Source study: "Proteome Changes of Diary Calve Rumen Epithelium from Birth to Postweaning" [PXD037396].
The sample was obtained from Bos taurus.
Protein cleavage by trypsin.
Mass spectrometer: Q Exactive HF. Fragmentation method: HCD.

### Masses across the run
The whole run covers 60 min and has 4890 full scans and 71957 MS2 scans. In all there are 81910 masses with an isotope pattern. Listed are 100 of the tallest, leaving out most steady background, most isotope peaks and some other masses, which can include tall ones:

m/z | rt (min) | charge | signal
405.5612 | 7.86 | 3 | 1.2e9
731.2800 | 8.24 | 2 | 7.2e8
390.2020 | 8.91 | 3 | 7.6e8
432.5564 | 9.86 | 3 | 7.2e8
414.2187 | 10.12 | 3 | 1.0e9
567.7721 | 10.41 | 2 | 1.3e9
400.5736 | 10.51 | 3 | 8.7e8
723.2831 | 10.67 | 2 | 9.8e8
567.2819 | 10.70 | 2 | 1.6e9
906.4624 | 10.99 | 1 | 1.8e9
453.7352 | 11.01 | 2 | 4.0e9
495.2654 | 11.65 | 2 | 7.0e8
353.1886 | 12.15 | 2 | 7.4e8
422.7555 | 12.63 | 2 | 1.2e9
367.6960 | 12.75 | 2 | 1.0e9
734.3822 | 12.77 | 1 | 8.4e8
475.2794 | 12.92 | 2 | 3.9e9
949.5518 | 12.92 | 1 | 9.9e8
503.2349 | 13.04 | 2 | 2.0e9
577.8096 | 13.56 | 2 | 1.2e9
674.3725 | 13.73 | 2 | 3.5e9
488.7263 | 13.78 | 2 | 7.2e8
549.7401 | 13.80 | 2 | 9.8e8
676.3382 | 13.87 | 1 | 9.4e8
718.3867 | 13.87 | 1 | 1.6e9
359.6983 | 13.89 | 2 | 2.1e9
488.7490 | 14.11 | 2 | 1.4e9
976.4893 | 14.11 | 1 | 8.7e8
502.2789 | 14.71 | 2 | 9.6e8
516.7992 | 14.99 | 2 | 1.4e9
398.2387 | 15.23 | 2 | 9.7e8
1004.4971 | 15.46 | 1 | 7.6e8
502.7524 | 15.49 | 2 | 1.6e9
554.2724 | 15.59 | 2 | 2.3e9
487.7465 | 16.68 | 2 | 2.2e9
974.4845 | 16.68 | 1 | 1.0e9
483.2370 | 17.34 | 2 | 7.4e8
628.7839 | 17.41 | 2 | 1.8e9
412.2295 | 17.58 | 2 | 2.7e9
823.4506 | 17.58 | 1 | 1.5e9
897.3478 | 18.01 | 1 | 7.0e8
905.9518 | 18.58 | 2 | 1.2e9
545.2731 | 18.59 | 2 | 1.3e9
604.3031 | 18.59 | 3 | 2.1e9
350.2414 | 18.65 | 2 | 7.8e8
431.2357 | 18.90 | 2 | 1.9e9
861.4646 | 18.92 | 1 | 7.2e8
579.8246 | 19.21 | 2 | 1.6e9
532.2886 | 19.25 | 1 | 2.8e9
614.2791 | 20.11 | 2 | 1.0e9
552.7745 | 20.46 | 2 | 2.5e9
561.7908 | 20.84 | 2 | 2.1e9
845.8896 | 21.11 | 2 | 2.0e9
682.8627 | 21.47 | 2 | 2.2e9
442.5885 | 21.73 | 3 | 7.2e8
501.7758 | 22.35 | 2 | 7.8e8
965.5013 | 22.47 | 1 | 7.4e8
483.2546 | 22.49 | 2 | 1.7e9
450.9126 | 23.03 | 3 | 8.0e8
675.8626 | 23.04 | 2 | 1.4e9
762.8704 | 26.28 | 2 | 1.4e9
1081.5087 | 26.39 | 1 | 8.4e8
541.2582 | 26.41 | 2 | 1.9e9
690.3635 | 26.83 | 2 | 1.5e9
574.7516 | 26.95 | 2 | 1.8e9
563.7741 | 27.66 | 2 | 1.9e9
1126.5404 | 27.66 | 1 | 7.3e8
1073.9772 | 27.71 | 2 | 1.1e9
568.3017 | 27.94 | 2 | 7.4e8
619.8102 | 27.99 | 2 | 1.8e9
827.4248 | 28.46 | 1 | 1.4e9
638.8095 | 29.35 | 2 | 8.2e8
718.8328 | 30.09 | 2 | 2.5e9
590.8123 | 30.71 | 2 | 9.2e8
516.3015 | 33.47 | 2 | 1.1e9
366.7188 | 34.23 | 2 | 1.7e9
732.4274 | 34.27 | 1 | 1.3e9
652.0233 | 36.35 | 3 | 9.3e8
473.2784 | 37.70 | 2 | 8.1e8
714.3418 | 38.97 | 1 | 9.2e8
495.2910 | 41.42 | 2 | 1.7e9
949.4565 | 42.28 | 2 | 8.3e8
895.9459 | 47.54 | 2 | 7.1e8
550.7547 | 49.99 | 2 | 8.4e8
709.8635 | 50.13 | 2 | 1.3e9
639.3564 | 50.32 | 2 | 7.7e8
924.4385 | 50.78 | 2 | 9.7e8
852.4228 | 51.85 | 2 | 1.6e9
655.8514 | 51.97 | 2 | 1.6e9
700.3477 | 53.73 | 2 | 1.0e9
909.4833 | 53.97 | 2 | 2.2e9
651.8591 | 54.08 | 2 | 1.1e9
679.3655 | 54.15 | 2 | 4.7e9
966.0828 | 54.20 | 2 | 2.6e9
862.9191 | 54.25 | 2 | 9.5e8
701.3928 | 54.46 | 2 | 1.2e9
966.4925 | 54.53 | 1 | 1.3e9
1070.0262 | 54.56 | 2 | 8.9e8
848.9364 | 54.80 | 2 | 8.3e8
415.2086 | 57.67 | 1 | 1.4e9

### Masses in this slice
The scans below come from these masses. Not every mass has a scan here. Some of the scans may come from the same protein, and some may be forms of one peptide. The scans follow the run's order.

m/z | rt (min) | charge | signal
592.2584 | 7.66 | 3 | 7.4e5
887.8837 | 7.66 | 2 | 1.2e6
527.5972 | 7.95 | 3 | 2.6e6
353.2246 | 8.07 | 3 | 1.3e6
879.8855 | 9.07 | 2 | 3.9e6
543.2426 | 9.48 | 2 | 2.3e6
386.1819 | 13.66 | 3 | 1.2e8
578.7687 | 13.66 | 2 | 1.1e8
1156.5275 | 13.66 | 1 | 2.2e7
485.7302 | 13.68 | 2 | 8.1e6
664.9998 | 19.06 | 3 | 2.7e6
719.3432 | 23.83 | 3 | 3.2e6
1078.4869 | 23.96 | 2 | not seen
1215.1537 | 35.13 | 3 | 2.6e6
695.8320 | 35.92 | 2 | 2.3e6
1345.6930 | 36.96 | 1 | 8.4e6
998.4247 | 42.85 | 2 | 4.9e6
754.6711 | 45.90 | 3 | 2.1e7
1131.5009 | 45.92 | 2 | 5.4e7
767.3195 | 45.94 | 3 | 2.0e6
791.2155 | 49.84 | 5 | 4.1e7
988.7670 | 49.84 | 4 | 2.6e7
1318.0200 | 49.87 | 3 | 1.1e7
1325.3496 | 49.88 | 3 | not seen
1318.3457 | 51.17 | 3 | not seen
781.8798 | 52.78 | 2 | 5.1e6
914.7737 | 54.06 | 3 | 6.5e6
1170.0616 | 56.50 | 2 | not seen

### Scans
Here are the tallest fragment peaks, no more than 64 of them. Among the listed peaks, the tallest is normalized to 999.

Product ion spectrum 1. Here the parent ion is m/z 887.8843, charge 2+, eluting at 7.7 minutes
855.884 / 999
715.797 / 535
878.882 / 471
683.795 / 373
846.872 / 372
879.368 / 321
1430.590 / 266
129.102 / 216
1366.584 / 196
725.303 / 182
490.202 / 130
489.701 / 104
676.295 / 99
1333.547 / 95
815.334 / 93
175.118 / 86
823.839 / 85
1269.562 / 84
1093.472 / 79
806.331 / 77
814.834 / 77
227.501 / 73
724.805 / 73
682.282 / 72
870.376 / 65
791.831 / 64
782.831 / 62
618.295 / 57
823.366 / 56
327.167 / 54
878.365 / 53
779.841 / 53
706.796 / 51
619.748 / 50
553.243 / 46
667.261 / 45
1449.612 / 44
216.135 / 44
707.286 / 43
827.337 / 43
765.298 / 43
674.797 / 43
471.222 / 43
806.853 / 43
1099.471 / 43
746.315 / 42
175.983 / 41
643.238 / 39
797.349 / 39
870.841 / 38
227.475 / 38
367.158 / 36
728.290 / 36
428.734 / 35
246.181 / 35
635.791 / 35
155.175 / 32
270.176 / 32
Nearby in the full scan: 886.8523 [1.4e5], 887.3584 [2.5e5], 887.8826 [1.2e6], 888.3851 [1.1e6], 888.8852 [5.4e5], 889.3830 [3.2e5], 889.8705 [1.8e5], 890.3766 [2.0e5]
Assignments: [(129.102, "y1-H2O"), (246.181, "y2"), (327.167, "b3-H2O"), (553.243, "y4"), (618.295, "y5-CH4SO"), (667.261, "y11^2"), (676.295, "b6"), (682.282, "y5"), (683.795, "y12-CH4SO^2"), (706.796, "y12-H2O^2"), (707.286, "y12-NH3^2"), (715.797, "y12^2"), (765.298, "b13^2"), (779.841, "y13^2"), (806.331, "b14-NH3^2"), (814.834, "b14^2"), (815.334, "b14^2+i"), (823.366, "y14^2"), (855.884, "parent-CH4SO^2"), (878.882, "parent-H2O^2"), (879.368, "parent-NH3^2"), (1093.472, "b10"), (1099.471, "y9"), (1333.547, "y11"), (1366.584, "y12-CH4SO"), (1430.590, "y12")]
Candidate peptides:
1. ESKPPDSSKDEC[Carbamidomethyl]M[Oxidation]VK with a sodium ion in place of a proton (+21.982 Da); the site is not settled [probable]
From: Serotransferrin (TF, Q29443)

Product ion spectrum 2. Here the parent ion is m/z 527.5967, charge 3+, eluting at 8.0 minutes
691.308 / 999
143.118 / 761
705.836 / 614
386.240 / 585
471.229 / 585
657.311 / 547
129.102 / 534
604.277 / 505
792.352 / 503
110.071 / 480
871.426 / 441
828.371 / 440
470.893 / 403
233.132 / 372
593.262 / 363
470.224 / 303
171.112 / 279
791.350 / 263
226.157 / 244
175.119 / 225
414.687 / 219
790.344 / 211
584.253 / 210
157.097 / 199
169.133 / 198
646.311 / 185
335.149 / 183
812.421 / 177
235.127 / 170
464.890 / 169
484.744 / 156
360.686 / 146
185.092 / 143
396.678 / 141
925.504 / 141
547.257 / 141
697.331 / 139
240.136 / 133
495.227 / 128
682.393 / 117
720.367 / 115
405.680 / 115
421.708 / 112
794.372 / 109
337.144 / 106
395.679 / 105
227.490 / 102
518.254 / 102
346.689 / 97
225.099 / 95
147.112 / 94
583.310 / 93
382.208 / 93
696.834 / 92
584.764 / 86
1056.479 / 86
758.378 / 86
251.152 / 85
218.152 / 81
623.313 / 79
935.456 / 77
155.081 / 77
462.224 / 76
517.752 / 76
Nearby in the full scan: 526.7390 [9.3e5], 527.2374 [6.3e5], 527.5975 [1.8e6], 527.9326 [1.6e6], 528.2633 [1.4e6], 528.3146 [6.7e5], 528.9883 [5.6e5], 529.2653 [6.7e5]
Assignments: [(110.071, "imm. H"), (143.118, "a2"), (171.112, "b2"), (175.119, "y1"), (225.099, "internal-HS"), (251.152, "internal-IH"), (405.680, "y10-H2O^2"), (414.687, "y10^2"), (462.224, "y11-H2O^2"), (470.224, "internal-PKED"), (470.893, "y15^3"), (471.229, "y11^2"), (547.257, "y7"), (583.310, "internal-PKEDI"), (584.253, "y13-H2O^2"), (593.262, "y13^2"), (604.277, "y8"), (657.311, "y14^2"), (691.308, "y9"), (696.834, "y15-H2O^2"), (697.331, "y15-NH3^2"), (705.836, "y15^2"), (720.367, "internal-PKEDIH"), (828.371, "y10"), (1056.479, "y12")]
Candidate peptides:
1. AVPKEDIHSGGGGGGSR [secure]
From: Heterogeneous nuclear ribonucleoprotein A0 (HNRNPA0, F6RSR1)

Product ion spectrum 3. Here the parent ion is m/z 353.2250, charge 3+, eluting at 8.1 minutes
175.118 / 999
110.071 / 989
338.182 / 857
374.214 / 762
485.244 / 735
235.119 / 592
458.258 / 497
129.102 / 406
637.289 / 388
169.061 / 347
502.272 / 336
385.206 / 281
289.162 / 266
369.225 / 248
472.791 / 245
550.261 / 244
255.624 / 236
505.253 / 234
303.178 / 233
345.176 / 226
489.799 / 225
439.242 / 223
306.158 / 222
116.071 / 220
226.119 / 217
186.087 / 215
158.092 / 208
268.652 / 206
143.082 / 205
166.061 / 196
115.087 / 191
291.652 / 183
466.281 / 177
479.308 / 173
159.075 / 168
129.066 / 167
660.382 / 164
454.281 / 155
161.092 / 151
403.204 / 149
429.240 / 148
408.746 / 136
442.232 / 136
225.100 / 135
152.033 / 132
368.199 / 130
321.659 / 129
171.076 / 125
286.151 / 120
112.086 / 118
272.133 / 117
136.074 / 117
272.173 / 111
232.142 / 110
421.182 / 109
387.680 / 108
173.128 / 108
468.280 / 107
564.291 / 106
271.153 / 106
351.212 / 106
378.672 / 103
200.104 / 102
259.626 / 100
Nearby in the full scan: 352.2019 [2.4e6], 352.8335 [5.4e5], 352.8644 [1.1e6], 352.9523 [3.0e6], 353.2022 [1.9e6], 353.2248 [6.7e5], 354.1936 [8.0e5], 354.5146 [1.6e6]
Assignments: [(112.086, "imm. R-NH3"), (158.092, "y1-NH3"), (175.118, "y1"), (272.173, "y2"), (351.212, "y3-H2O"), (369.225, "y3"), (408.746, "y7^2"), (466.281, "y4"), (472.791, "y8^2"), (660.382, "y6")]
Candidate peptides:
1. LKRPPPPPR [probable]
From: NHS like 3 (NHSL3, A0A3Q1MXQ4)

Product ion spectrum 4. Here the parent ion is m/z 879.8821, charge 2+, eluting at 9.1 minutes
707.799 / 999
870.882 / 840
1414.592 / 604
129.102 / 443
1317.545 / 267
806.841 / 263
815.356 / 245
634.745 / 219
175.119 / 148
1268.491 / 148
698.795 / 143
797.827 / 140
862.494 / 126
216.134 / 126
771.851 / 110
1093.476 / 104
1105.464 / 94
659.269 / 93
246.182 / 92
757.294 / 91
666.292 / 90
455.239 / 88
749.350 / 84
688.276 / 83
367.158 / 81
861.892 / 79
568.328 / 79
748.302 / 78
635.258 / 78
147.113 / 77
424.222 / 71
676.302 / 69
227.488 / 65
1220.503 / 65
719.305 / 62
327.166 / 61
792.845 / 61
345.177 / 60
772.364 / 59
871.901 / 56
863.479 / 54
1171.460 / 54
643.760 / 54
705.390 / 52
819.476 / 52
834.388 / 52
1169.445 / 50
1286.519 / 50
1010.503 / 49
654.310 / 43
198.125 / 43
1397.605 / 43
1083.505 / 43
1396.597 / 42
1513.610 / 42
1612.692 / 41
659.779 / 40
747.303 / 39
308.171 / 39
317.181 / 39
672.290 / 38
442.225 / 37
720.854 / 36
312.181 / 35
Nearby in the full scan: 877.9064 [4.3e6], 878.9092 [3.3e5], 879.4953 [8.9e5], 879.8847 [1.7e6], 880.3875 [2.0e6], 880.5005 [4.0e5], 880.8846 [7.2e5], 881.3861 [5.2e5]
Against scan 1, this peptide measures about 16.00 Da lighter. The peaks in common include scan 1's b10 and y2. Shifted by that mass, divided by the ion's charge: that scan's b13^2 to 757.294, b14^2 to 806.841, y5 to 666.292, y11 to 1317.545, y11^2 to 659.269.
Assignments: [(129.102, "y1-H2O"), (147.113, "y1"), (198.125, "internal-SK-H2O"), (216.134, "internal-SK"), (246.182, "y2"), (317.181, "a3"), (327.166, "b3-H2O"), (345.177, "b3"), (424.222, "b4-H2O"), (442.225, "b4"), (654.310, "b6"), (659.269, "y11^2"), (666.292, "y5"), (698.795, "y12-H2O^2"), (707.799, "y12^2"), (748.302, "b13-H2O^2"), (757.294, "b13^2"), (771.851, "y13^2"), (797.827, "b14-H2O^2"), (806.841, "b14^2"), (815.356, "y14^2"), (870.882, "parent-H2O^2"), (1093.476, "b10"), (1105.464, "y9"), (1220.503, "y10"), (1317.545, "y11"), (1396.597, "y12-H2O"), (1397.605, "y12-H2O+i"), (1414.592, "y12"), (1513.610, "b13"), (1612.692, "y14-NH3")]
Candidate peptides:
1. ESKPPDSSKDEC[Carbamidomethyl]MVK with a sodium ion in place of a proton (+21.982 Da) (unlocalised) [probable]
From: Serotransferrin (TF, Q29443)

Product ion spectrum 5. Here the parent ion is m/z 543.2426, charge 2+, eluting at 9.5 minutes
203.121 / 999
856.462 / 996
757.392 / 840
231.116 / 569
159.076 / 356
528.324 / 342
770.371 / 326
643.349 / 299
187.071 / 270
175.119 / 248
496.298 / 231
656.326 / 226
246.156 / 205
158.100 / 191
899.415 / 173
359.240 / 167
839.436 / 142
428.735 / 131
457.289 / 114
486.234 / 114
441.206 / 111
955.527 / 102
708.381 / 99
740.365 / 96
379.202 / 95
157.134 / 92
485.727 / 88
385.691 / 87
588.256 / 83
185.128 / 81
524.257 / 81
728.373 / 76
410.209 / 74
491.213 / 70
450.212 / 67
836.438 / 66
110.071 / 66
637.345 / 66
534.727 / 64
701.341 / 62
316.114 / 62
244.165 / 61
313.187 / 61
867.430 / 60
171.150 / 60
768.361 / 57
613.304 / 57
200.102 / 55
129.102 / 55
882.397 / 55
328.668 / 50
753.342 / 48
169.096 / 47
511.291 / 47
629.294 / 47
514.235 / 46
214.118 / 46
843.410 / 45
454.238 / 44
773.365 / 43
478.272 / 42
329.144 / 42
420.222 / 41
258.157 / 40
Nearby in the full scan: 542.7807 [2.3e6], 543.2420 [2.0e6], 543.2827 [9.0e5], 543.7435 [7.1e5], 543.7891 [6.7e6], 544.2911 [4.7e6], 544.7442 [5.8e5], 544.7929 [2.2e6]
Assignments: [(110.071, "imm. H"), (159.076, "a2"), (175.119, "y1"), (187.071, "b2"), (246.156, "y2"), (316.114, "b3"), (328.668, "y5^2"), (359.240, "y3"), (385.691, "y6^2"), (441.206, "y7-H2O^2"), (450.212, "y7^2"), (485.727, "y8^2"), (496.298, "y4"), (534.727, "parent-NH3^2"), (656.326, "y5"), (753.342, "y6-NH3"), (770.371, "y6"), (899.415, "y7")]
Candidate peptides:
1. DAENC[Carbamidomethyl]HLAR [secure]
From: Serotransferrin (TF, Q29443)

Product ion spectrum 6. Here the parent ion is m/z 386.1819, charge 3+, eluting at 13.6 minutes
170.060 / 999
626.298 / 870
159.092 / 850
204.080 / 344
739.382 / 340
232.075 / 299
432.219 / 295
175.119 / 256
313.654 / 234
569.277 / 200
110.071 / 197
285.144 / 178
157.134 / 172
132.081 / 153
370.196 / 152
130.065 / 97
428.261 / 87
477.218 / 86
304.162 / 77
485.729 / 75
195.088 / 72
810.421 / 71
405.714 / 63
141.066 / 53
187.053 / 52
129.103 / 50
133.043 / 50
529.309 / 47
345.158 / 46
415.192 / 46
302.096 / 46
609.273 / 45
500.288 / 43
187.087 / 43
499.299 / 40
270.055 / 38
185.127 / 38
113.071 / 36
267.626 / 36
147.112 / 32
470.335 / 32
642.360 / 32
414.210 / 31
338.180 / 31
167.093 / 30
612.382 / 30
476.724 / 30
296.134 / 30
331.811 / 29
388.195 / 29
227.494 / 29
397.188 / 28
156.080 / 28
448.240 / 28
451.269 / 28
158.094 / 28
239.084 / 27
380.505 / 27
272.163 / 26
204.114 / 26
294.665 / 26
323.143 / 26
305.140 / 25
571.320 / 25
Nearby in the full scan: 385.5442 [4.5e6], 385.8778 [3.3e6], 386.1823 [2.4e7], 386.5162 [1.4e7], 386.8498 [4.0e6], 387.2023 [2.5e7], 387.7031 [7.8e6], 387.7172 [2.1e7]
Assignments: [(110.071, "imm. H"), (133.043, "imm. C(cam)"), (157.134, "internal-AI-CO"), (158.094, "y1-NH3"), (159.092, "imm. W"), (167.093, "internal-GH-CO"), (175.119, "y1"), (185.127, "internal-AI"), (195.088, "internal-GH"), (204.080, "internal-C[Carbamidomethyl]A-CO"), (232.075, "internal-C[Carbamidomethyl]A"), (285.144, "y4^2"), (304.162, "y2"), (305.140, "y5-NH3^2"), (313.654, "y5^2"), (323.143, "internal-GHQ"), (345.158, "internal-C[Carbamidomethyl]AI"), (370.196, "y6^2"), (380.505, "parent-NH3^3"), (405.714, "y7^2"), (414.210, "y3-H2O"), (415.192, "y3-NH3"), (432.219, "y3"), (476.724, "y8-H2O^2"), (477.218, "y8-NH3^2"), (485.729, "y8^2"), (569.277, "y4"), (609.273, "y5-NH3"), (626.298, "y5"), (739.382, "y6"), (810.421, "y7")]
Candidate peptides:
1. WC[Carbamidomethyl]AIGHQER [secure]
From: Serotransferrin (TF, Q29443)

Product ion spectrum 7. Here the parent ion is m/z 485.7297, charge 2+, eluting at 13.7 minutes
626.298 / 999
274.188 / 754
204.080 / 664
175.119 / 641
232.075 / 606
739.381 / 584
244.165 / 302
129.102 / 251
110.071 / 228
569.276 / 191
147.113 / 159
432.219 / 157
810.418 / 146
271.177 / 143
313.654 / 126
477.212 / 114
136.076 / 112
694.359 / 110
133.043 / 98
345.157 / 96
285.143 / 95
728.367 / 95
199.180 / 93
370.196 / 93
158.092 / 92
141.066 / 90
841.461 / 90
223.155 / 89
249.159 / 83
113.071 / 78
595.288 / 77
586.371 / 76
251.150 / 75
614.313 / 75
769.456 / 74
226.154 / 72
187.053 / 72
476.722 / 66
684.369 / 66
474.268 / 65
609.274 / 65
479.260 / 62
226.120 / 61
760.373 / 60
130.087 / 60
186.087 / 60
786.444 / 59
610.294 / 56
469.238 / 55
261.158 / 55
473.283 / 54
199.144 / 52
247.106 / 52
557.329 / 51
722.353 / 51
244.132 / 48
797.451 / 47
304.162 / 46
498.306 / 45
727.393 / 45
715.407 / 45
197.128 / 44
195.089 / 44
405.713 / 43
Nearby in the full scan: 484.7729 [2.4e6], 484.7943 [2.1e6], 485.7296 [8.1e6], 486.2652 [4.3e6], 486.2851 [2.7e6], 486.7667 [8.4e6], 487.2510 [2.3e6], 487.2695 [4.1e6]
Compared with scan 6, this peptide measures about 186.08 Da lighter. The two peak together, so the shorter may have broken off the longer in the ion source. The peaks in common include that scan's y4, y4^2, y5, y5^2, y6, y6^2, y7 and y7^2.
Assignments: [(110.071, "imm. H"), (133.043, "a1"), (158.092, "y1-NH3"), (175.119, "y1"), (195.089, "internal-GH"), (204.080, "a2"), (232.075, "b2"), (285.143, "y4^2"), (304.162, "y2"), (313.654, "y5^2"), (345.157, "b3"), (370.196, "y6^2"), (405.713, "y7^2"), (432.219, "y3"), (476.722, "parent-H2O^2"), (477.212, "parent-NH3^2"), (569.276, "y4"), (609.274, "y5-NH3"), (626.298, "y5"), (722.353, "y6-NH3"), (739.381, "y6"), (810.418, "y7")]
Candidate peptides:
1. C[Carbamidomethyl]AIGHQER [secure]
From: Serotransferrin (TF, Q29443)

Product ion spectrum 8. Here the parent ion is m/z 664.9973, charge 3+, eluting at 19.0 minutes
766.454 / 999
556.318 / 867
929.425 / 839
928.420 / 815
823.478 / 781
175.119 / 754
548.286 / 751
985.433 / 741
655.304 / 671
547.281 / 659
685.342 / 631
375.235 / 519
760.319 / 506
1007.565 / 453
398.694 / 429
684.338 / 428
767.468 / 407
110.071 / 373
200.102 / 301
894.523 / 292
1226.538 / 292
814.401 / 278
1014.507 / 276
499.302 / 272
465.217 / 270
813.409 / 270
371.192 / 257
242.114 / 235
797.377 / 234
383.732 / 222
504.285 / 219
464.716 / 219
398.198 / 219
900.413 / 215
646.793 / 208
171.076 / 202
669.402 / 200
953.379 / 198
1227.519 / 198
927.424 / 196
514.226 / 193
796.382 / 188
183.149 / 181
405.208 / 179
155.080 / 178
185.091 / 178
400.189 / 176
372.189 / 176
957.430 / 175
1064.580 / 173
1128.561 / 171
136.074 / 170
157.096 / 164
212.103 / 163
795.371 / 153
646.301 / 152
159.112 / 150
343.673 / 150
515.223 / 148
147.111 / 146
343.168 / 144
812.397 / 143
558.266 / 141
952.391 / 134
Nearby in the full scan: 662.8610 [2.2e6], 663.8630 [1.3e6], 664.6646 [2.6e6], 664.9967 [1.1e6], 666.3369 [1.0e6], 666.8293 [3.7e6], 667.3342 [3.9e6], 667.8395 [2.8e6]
Assignments: none
Candidate peptides: none found

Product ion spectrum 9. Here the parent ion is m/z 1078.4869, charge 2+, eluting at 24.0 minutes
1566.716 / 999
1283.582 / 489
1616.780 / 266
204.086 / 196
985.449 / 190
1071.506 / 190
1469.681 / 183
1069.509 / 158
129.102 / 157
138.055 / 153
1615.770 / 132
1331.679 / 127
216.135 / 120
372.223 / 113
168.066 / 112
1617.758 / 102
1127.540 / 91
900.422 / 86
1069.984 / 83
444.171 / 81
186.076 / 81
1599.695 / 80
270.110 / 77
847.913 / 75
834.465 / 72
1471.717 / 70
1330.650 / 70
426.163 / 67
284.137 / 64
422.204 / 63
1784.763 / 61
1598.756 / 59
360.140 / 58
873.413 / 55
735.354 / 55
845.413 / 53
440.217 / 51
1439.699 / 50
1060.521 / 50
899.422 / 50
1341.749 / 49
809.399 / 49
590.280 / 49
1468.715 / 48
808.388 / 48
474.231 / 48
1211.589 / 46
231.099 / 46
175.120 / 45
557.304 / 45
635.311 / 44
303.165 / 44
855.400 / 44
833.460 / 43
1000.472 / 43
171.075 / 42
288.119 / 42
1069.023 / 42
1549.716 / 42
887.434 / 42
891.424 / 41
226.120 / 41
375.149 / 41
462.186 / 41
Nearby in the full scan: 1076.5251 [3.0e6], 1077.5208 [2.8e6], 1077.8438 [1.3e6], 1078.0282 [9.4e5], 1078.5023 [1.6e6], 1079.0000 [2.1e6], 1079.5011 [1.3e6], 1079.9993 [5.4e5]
Assignments: [(175.120, "y1"), (216.135, "internal-SK"), (270.110, "b3-H2O"), (284.137, "internal-PW"), (288.119, "b3"), (303.165, "internal-SSK"), (375.149, "b4"), (444.171, "b5-H2O"), (462.186, "b5"), (590.280, "b6"), (635.311, "y7"), (845.413, "a8"), (847.913, "y16^2"), (855.400, "b8-H2O"), (873.413, "b8"), (891.424, "y17^2"), (899.422, "y9"), (1000.472, "y10"), (1069.509, "parent-H2O^2"), (1069.984, "parent-NH3^2"), (1071.506, "y11"), (1283.582, "y13"), (1469.681, "y14"), (1566.716, "y15")]
Candidate peptides:
1. ASESSKPWPDATTYSAGSASR [probable]
From: Thyroid hormone receptor associated protein 3 (THRAP3, A0A3Q1NI32)

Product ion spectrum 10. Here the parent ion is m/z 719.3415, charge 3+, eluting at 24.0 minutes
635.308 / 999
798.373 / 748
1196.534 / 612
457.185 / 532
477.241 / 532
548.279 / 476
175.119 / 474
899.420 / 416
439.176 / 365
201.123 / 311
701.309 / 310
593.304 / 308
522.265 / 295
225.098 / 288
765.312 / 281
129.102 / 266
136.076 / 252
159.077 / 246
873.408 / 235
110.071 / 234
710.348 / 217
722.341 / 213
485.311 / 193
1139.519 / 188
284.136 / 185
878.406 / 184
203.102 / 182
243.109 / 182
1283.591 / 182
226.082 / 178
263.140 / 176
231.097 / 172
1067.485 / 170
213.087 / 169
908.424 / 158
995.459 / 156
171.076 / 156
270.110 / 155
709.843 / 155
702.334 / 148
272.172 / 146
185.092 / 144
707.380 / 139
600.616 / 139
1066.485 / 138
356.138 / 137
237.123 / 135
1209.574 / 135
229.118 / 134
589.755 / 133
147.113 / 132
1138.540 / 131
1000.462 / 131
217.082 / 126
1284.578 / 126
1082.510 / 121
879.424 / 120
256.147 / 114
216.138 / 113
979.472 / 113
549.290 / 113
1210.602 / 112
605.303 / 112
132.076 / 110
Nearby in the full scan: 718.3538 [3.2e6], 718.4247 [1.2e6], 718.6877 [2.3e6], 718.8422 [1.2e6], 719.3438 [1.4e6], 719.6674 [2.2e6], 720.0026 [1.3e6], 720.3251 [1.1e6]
The same neutral mass as scan 9, at another charge and at about the same time. Recurring here: scan 9's b8, y1, y7, y9, y10 and y13.
Assignments: [(136.076, "imm. Y"), (159.077, "b2"), (175.119, "y1"), (270.110, "b3-H2O"), (477.241, "y5"), (548.279, "y6"), (635.308, "y7"), (798.373, "y8"), (873.408, "b8"), (899.420, "y9"), (1000.462, "y10"), (1067.485, "b10-H2O"), (1283.591, "y13")]
Candidate peptides:
1. ASESSKPWPDATTYSAGSASR [probable]
From: Thyroid hormone receptor associated protein 3 (THRAP3, A0A3Q1NI32)
Apparently also in the isolation window: NQGGSSWEAPYSR, 2+, precursor 719.82. Ions: b2 243.109, y4 522.265, y5 593.304, y6 722.341, y7 908.424, y8 995.459, y11 1196.534

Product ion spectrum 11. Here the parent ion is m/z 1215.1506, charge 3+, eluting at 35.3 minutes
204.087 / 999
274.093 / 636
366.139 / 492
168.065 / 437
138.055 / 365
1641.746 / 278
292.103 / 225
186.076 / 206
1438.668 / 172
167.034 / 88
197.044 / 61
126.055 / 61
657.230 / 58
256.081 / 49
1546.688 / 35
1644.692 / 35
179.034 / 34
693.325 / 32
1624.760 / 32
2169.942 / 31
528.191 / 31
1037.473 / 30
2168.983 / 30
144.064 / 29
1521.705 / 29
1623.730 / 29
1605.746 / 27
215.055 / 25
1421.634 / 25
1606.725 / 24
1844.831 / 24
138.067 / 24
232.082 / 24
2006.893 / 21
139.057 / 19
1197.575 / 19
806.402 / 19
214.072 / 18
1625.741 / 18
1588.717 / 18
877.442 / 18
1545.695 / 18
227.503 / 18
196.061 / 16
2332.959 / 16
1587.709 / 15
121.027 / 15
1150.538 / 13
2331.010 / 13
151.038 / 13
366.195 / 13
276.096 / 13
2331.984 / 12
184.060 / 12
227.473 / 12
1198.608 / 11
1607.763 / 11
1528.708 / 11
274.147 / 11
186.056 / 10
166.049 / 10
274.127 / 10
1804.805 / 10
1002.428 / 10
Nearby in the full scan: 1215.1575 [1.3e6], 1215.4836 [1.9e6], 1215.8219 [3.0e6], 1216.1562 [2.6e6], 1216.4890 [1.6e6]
Assignments: [(138.055, "HexNAc fragment oxonium"), (139.057, "HexNAc fragment oxonium+i"), (144.064, "HexNAc fragment oxonium"), (168.065, "HexNAc-2H2O oxonium"), (186.076, "HexNAc-H2O oxonium"), (204.087, "HexNAc oxonium"), (274.093, "NeuAc-H2O oxonium"), (292.103, "NeuAc oxonium"), (366.139, "HexHexNAc oxonium"), (528.191, "Hex2HexNAc oxonium"), (657.230, "HexHexNAcNeuAc oxonium"), (693.325, "y6"), (806.402, "y7"), (877.442, "y8"), (1002.428, "b9-NH3"), (1037.473, "y9"), (1150.538, "y10"), (1438.668, "Y0"), (1641.746, "Y1"), (1844.831, "Y2"), (2006.893, "Y3"), (2331.010, "Y5")]
Candidate peptides:
1. N[Glycan:HexNAc4Hex5NeuAc2]SSLC[Carbamidomethyl]ALC[Carbamidomethyl]IGSEK [probable]
From: Serotransferrin (TF, Q29443)

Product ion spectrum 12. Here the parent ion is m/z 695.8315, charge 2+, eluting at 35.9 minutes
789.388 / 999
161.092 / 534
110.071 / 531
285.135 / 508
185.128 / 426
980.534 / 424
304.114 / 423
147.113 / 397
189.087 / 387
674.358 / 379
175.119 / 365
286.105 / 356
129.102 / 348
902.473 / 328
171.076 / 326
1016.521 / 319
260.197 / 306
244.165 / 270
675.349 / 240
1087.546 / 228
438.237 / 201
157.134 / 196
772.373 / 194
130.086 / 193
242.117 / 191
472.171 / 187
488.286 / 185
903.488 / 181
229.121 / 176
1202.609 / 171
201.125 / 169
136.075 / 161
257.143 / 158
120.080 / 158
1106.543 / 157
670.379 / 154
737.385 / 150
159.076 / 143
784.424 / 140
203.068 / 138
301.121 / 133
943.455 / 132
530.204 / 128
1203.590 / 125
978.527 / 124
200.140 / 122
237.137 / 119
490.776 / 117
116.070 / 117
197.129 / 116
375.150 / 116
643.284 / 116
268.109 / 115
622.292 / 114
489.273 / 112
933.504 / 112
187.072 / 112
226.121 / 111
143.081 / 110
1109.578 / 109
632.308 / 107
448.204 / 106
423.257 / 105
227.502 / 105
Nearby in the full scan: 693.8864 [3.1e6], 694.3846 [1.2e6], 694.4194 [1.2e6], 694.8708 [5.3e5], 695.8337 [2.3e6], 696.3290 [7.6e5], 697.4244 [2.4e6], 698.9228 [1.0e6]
Assignments: [(129.102, "y1-H2O"), (130.086, "y1-NH3"), (147.113, "y1"), (159.076, "internal-DA-CO"), (161.092, "a2"), (171.076, "b2-H2O"), (187.072, "internal-DA"), (189.087, "b2"), (203.068, "internal-SD"), (260.197, "y2"), (286.105, "b3-H2O"), (304.114, "b3"), (375.150, "b4"), (472.171, "b5-NH3"), (488.286, "y4"), (674.358, "y5"), (772.373, "y6-NH3"), (789.388, "y6"), (902.473, "y7"), (1016.521, "y8"), (1087.546, "y9")]
Candidate peptides:
1. TSDANIN[Deamidated]WNNLK [uncertain]
2. TSDANINWNN[Deamidated]LK [outside chance]
3. TSDANINWN[Deamidated]NLK [outside chance]
The peaks do not settle the modification site.
From: Serotransferrin (TF, Q29443)

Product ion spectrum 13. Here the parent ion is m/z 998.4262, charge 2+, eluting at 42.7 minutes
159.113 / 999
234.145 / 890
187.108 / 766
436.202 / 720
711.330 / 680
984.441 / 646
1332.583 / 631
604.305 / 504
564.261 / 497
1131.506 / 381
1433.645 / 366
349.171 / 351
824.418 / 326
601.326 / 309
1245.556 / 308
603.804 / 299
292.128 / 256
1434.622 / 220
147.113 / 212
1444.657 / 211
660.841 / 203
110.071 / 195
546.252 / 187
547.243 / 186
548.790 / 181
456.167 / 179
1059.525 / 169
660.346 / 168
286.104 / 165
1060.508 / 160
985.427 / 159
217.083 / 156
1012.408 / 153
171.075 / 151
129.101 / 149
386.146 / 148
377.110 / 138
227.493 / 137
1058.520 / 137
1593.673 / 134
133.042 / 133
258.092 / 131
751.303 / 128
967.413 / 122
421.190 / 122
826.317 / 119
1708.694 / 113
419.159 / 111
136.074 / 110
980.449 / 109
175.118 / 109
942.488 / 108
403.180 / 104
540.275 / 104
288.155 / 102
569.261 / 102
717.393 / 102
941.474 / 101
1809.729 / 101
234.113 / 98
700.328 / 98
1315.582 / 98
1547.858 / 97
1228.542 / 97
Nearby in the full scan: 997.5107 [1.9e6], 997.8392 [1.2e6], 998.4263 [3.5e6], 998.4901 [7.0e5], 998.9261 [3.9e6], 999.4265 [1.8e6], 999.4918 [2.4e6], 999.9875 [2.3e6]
Assignments: [(129.101, "y1-H2O"), (133.042, "imm. C(cam)"), (147.113, "y1"), (159.113, "a2"), (187.108, "b2"), (217.083, "internal-TD"), (234.145, "y2"), (288.155, "b3"), (349.171, "y3"), (377.110, "internal-TDC[Carbamidomethyl]"), (403.180, "b4"), (421.190, "internal-FC[Carbamidomethyl]L"), (436.202, "y4"), (546.252, "y5-H2O"), (547.243, "y5-NH3"), (564.261, "y5"), (711.330, "y6"), (751.303, "b7"), (824.418, "y7"), (967.413, "y8-NH3"), (984.441, "y8"), (1012.408, "b9"), (1131.506, "y9"), (1228.542, "y10-NH3"), (1245.556, "y10"), (1315.582, "y11-NH3"), (1332.583, "y11"), (1433.645, "y12"), (1593.673, "y13"), (1708.694, "y14"), (1809.729, "y15")]
Candidate peptides:
1. SVTDC[Carbamidomethyl]TSNFC[Carbamidomethyl]LFQSN[Deamidated]SK [secure]
From: Serotransferrin (TF, Q29443)

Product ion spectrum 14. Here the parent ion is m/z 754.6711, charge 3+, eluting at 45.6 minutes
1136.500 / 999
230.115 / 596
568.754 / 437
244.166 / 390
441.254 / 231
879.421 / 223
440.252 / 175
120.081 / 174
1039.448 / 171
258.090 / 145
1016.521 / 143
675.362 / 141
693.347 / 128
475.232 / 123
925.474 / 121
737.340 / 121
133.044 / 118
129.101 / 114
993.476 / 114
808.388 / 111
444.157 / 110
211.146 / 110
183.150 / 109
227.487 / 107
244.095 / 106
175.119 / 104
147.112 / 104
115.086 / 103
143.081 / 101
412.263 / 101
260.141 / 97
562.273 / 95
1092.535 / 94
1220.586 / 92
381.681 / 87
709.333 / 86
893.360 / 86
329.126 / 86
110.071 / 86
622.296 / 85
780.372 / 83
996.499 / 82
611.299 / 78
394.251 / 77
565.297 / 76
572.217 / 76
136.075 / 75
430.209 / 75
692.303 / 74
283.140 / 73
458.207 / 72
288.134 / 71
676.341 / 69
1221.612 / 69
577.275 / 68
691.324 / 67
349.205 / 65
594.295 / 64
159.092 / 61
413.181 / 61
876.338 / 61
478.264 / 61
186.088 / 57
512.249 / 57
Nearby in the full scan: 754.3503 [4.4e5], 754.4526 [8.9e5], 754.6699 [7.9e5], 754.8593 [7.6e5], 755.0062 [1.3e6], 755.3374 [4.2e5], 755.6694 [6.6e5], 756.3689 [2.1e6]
Assignments: [(115.086, "a2"), (120.081, "imm. F"), (129.101, "y1-H2O"), (133.044, "imm. C(cam)"), (143.081, "b2"), (147.112, "y1"), (186.088, "internal-AN"), (244.166, "y2"), (258.090, "internal-PC[Carbamidomethyl]"), (329.126, "internal-PC[Carbamidomethyl]A"), (444.157, "internal-PC[Carbamidomethyl]AD"), (458.207, "b5-NH3"), (475.232, "b5"), (478.264, "y4"), (565.297, "y5"), (568.754, "y10^2"), (622.296, "b6"), (691.324, "b7-H2O"), (692.303, "b7-NH3"), (693.347, "y6"), (709.333, "b7"), (780.372, "b8"), (808.388, "y7"), (879.421, "y8"), (1039.448, "y9"), (1136.500, "y10")]
Candidate peptides:
1. AAANFFSASC[Carbamidomethyl]VPC[Carbamidomethyl]ADQSSFPK [secure]
From: Serotransferrin (TF, Q29443)

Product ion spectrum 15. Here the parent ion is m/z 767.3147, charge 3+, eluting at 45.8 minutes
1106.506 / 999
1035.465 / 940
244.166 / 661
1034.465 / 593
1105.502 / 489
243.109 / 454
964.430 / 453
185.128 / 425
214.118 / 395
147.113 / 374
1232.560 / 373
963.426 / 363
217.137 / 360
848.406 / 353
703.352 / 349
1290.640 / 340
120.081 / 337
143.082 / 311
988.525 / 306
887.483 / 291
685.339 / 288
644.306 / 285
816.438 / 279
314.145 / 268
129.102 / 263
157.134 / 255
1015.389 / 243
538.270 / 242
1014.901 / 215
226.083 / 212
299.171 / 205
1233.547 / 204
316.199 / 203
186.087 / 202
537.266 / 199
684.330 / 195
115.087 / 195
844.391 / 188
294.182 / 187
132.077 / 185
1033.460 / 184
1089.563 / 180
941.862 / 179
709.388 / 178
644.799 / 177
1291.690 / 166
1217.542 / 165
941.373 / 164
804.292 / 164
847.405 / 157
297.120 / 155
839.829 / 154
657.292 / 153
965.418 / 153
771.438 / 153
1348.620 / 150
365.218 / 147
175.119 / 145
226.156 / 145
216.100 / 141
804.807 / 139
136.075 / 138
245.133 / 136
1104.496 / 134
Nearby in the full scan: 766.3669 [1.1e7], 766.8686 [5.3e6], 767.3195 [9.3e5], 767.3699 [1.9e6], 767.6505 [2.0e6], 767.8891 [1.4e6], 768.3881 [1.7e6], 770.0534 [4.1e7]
Assignments: [(115.087, "a2"), (120.081, "imm. F"), (129.102, "y1-H2O"), (143.082, "b2"), (147.113, "y1"), (214.118, "b3"), (226.156, "y2-H2O"), (244.166, "y2"), (839.829, "y15^2")]
Candidate peptides:
1. AAANFFSASC[Carbamidomethyl]VPC[Carbamidomethyl]ADQSSFPK with a calcium ion in place of two protons (+37.947 Da) (unlocalised) [uncertain]
From: Serotransferrin (TF, Q29443), if the peptide is right

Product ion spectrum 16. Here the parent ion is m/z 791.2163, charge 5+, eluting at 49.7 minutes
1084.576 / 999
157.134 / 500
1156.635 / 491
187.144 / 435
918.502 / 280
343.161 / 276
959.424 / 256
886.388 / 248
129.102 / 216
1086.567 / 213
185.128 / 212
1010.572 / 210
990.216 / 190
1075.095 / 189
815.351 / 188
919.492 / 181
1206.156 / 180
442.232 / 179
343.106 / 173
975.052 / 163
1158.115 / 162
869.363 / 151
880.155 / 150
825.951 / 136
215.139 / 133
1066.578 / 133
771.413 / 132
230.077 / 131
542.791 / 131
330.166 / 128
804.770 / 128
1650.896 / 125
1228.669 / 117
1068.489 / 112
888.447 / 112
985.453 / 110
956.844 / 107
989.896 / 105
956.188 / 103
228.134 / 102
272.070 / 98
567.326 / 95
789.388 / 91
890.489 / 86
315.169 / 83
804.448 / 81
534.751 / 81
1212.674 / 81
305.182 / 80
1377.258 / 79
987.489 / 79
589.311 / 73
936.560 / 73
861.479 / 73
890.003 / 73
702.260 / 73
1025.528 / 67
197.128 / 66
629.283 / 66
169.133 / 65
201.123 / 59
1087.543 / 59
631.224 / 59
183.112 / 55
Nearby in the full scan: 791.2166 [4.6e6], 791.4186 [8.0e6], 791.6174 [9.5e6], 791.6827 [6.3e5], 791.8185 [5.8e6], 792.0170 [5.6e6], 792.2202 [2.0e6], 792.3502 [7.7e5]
Assignments: [(129.102, "y1-H2O"), (157.134, "a2"), (169.133, "internal-PV-CO"), (183.112, "internal-IS-H2O"), (185.128, "b2"), (187.144, "internal-TL-CO"), (197.128, "internal-PV"), (201.123, "internal-IS"), (215.139, "internal-TL"), (228.134, "internal-NL"), (230.077, "internal-DGG"), (305.182, "y3"), (315.169, "internal-ISN"), (330.166, "internal-TLD"), (343.161, "internal-LDGG"), (542.791, "y10^2"), (567.326, "internal-PNNLK"), (589.311, "y5"), (629.283, "b6"), (771.413, "y21^3"), (789.388, "y7"), (804.448, "y22^3"), (815.351, "b8"), (825.951, "y15^2"), (869.363, "b9-NH3"), (880.155, "y25^3"), (886.388, "b9"), (888.447, "y8"), (890.003, "y16^2"), (918.502, "y26^3"), (956.188, "y27^3"), (956.844, "b28^3"), (975.052, "y18^2"), (985.453, "b10"), (1010.572, "y19^2"), (1066.578, "y10-H2O"), (1068.489, "b11-H2O"), (1075.095, "y20^2"), (1084.576, "y10"), (1156.635, "y21^2"), (1206.156, "y22^2"), (1212.674, "y11"), (1377.258, "y26^2"), (1650.896, "y15")]
Candidate peptides:
1. AISNNEADAVTLDGGLVYEAGLKPNNLKPVVAEFHGTK [secure]
From: Serotransferrin (TF, Q29443)

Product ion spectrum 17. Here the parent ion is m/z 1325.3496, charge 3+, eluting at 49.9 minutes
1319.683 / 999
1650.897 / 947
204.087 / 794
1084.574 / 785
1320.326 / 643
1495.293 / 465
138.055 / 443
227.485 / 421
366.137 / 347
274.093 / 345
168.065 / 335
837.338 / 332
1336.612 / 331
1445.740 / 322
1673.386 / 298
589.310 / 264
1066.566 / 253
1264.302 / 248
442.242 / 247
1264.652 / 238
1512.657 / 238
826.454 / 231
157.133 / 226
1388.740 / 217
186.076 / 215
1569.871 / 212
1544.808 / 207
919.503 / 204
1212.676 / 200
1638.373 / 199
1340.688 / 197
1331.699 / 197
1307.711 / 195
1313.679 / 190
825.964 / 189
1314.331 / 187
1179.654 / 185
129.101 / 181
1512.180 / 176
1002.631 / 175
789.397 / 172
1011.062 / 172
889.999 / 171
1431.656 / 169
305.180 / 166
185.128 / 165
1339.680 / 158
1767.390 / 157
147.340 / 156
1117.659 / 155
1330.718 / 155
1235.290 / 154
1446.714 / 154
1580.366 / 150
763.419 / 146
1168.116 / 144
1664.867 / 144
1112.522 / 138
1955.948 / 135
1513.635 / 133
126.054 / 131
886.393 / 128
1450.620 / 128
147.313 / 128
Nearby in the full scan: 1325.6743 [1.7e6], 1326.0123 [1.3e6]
Assignments: [(129.101, "y1-H2O"), (157.133, "a2"), (185.128, "b2"), (305.180, "y3"), (442.242, "y4"), (589.310, "y5"), (789.397, "y7"), (825.964, "y15^2"), (886.393, "b9"), (889.999, "y16^2"), (1066.566, "y10-H2O"), (1084.574, "y10"), (1212.676, "y11"), (1319.683, "parent-NH3^3"), (1336.612, "b13"), (1445.740, "b28^2"), (1450.620, "b15"), (1495.293, "y28^2"), (1544.808, "y29^2"), (1580.366, "y30^2"), (1650.897, "y15"), (1664.867, "y32-NH3^2"), (1673.386, "y32^2")]
Candidate peptides:
1. AISNNEADAVTLDGGLVYEAGLKPNNLKPVVAEFHGTK, carrying a sodium ion in place of a proton (+21.982 Da) at an undetermined site [uncertain]
From: Serotransferrin (TF, Q29443), if the peptide is right

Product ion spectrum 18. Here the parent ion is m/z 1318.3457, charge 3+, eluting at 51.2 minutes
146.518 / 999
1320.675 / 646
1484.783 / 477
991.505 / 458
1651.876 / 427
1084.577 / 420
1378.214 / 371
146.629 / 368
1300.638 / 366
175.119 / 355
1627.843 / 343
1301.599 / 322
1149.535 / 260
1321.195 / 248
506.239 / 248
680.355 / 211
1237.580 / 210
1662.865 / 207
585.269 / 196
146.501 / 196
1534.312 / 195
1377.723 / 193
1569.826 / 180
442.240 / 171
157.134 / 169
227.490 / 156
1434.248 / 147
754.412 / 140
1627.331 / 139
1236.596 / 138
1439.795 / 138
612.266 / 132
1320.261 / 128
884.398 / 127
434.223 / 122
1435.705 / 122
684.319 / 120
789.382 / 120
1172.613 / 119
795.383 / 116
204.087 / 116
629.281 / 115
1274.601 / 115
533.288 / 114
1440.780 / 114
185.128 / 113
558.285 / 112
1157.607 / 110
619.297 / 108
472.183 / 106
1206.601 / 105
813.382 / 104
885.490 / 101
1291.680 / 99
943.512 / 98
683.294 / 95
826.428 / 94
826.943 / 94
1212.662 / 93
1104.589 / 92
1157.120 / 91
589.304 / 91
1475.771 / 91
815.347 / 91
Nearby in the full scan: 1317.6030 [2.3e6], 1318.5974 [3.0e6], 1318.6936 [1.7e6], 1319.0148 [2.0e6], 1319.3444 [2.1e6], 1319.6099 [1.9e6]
Compared with scan 16, this peptide measures about 0.97 Da heavier. The peaks in common include that scan's b2, b6, b8, y5, y7, y10 and y11. Moved by the same mass, divided by the ion's charge: scan 16's y15 to 1651.876, y15^2 to 826.428, y21^2 to 1157.120, y26^2 to 1377.723.
Assignments: [(157.134, "a2"), (185.128, "b2"), (442.240, "y4"), (589.304, "y5"), (612.266, "b6-NH3"), (629.281, "b6"), (683.294, "b7-NH3"), (789.382, "y7"), (815.347, "b8"), (826.428, "y15^2"), (1084.577, "y10"), (1157.120, "y21^2"), (1212.662, "y11"), (1291.680, "y24^2"), (1377.723, "y26^2"), (1378.214, "y26^2+i"), (1434.248, "y27^2"), (1439.795, "y13"), (1475.771, "y28-H2O^2"), (1484.783, "y28^2"), (1534.312, "y29^2"), (1569.826, "y30^2"), (1627.331, "y31^2"), (1627.843, "y31^2+i"), (1651.876, "y15"), (1662.865, "y32^2")]
Candidate peptides:
1. AISNNEADAVTLDGGLVYEAGLKPN[Deamidated]NLKPVVAEFHGTK [favoured]
2. AISNNEADAVTLDGGLVYEAGLKPNN[Deamidated]LKPVVAEFHGTK [outside chance]
The peaks do not settle the modification site.
From: Serotransferrin (TF, Q29443)

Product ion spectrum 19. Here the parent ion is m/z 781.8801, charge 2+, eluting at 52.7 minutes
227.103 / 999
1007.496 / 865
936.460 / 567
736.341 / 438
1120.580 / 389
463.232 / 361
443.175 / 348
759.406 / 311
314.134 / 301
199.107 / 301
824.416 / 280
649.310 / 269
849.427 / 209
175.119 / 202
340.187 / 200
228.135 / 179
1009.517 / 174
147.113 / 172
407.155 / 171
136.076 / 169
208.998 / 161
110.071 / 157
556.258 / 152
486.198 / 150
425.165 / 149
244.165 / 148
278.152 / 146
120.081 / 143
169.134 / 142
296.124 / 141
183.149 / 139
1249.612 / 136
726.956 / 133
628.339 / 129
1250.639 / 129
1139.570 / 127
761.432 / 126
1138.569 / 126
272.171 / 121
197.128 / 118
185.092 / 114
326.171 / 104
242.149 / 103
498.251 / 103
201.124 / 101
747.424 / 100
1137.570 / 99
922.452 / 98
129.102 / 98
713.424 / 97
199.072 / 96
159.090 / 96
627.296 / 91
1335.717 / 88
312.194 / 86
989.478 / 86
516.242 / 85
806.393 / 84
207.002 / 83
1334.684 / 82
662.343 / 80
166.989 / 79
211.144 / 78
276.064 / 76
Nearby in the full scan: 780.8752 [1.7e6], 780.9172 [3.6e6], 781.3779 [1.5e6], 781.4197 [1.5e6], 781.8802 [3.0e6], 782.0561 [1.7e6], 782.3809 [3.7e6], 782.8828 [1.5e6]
Assignments: [(129.102, "y1-H2O"), (147.113, "y1"), (159.090, "imm. W"), (185.092, "internal-SP"), (199.072, "b2-H2O"), (199.107, "internal-PE-CO"), (201.124, "internal-SL"), (227.103, "internal-PE"), (278.152, "y2"), (296.124, "b3-H2O"), (314.134, "b3"), (340.187, "internal-PEI"), (425.165, "b4-H2O"), (443.175, "b4"), (463.232, "y4"), (498.251, "internal-PEIAS"), (556.258, "b5"), (627.296, "b6"), (649.310, "y5"), (736.341, "y6"), (849.427, "y7"), (936.460, "y8"), (989.478, "y9-H2O"), (1007.496, "y9"), (1120.580, "y10"), (1249.612, "y11")]
Candidate peptides:
1. [Acetyl]-SSPEIASLSWGQMK [secure]
From: Mth938 domain-containing protein (AAMDC, Q32PA8)

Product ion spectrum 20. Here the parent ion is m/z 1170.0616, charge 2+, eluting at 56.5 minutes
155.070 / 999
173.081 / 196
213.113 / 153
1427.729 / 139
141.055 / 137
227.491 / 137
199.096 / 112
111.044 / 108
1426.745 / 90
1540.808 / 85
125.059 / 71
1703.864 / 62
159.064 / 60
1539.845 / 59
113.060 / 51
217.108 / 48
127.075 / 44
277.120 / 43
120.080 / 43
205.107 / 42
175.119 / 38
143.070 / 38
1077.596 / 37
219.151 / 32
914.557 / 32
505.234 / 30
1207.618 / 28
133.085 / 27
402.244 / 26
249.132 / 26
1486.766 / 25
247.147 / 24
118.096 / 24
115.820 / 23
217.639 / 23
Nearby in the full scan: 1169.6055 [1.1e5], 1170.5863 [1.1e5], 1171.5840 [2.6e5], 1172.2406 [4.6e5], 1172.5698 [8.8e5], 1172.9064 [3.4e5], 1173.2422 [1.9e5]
Assignments: [(120.080, "imm. F"), (175.119, "y1"), (402.244, "y3"), (1207.618, "y10"), (1427.729, "y12"), (1540.808, "y13"), (1703.864, "y14")]
Candidate peptides:
1. MDFELYLGYEYVTALQ[Deamidated]NLR [outside chance]
From: Serotransferrin (TF, Q29443), if the peptide is right

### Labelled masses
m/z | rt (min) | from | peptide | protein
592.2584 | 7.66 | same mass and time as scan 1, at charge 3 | ESKPPDSSKDEC[Carbamidomethyl]M[Oxidation]VK with a sodium ion in place of a proton (+21.982 Da) (unlocalised) | TF
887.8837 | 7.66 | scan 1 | ESKPPDSSKDEC[Carbamidomethyl]M[Oxidation]VK with a sodium ion in place of a proton (+21.982 Da); the site is not settled | TF
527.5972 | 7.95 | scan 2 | AVPKEDIHSGGGGGGSR | HNRNPA0
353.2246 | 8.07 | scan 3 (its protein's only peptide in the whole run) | LKRPPPPPR | NHSL3 (rests on one peptide)
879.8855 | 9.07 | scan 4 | ESKPPDSSKDEC[Carbamidomethyl]MVK plus a sodium ion in place of a proton (+21.982 Da), site not determined | TF
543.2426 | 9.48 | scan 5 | DAENC[Carbamidomethyl]HLAR | TF
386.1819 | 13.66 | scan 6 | WC[Carbamidomethyl]AIGHQER | TF
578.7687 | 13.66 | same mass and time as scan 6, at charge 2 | WC[Carbamidomethyl]AIGHQER | TF
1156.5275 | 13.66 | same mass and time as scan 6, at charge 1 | WC[Carbamidomethyl]AIGHQER | TF
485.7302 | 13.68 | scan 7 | C[Carbamidomethyl]AIGHQER | TF
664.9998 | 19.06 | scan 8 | unlabelled | -
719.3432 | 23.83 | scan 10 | ASESSKPWPDATTYSAGSASR | THRAP3
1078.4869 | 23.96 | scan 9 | ASESSKPWPDATTYSAGSASR | THRAP3
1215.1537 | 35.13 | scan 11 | N[Glycan:HexNAc4Hex5NeuAc2]SSLC[Carbamidomethyl]ALC[Carbamidomethyl]IGSEK | TF
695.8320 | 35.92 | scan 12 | TSDANIN[Deamidated]WNNLK (site uncertain) | TF
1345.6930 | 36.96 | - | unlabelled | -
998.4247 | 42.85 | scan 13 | SVTDC[Carbamidomethyl]TSNFC[Carbamidomethyl]LFQSN[Deamidated]SK | TF
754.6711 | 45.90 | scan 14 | AAANFFSASC[Carbamidomethyl]VPC[Carbamidomethyl]ADQSSFPK | TF
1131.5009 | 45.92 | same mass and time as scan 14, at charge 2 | AAANFFSASC[Carbamidomethyl]VPC[Carbamidomethyl]ADQSSFPK | TF
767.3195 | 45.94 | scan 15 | AAANFFSASC[Carbamidomethyl]VPC[Carbamidomethyl]ADQSSFPK with a calcium ion in place of two protons (+37.947 Da) (unlocalised) (only a guess) | TF, if the peptide is right
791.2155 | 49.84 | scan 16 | AISNNEADAVTLDGGLVYEAGLKPNNLKPVVAEFHGTK | TF
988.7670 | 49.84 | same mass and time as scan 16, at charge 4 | AISNNEADAVTLDGGLVYEAGLKPNNLKPVVAEFHGTK | TF
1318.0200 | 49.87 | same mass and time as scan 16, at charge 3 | AISNNEADAVTLDGGLVYEAGLKPNNLKPVVAEFHGTK | TF
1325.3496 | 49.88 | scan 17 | AISNNEADAVTLDGGLVYEAGLKPNNLKPVVAEFHGTK with a sodium ion in place of a proton (+21.982 Da); the site is not settled (only a guess) | TF, if the peptide is right
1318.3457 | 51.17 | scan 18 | AISNNEADAVTLDGGLVYEAGLKPN[Deamidated]NLKPVVAEFHGTK (site uncertain) | TF
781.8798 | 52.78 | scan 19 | [Acetyl]-SSPEIASLSWGQMK | AAMDC
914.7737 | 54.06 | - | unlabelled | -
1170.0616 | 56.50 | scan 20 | MDFELYLGYEYVTALQ[Deamidated]NLR (only a guess) | TF, if the peptide is right

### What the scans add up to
- Scans 1, 4, 5, 6, 7, 11, 12, 13, 14, 16 and 18: 9 peptides of Serotransferrin (TF, Q29443). These scans cover residues 69-106, 167-187, 351-374, 457-468, 514-526, 599-607 and 637-653 of its 704 residues. Scans 15, 17 and 20 may belong here too.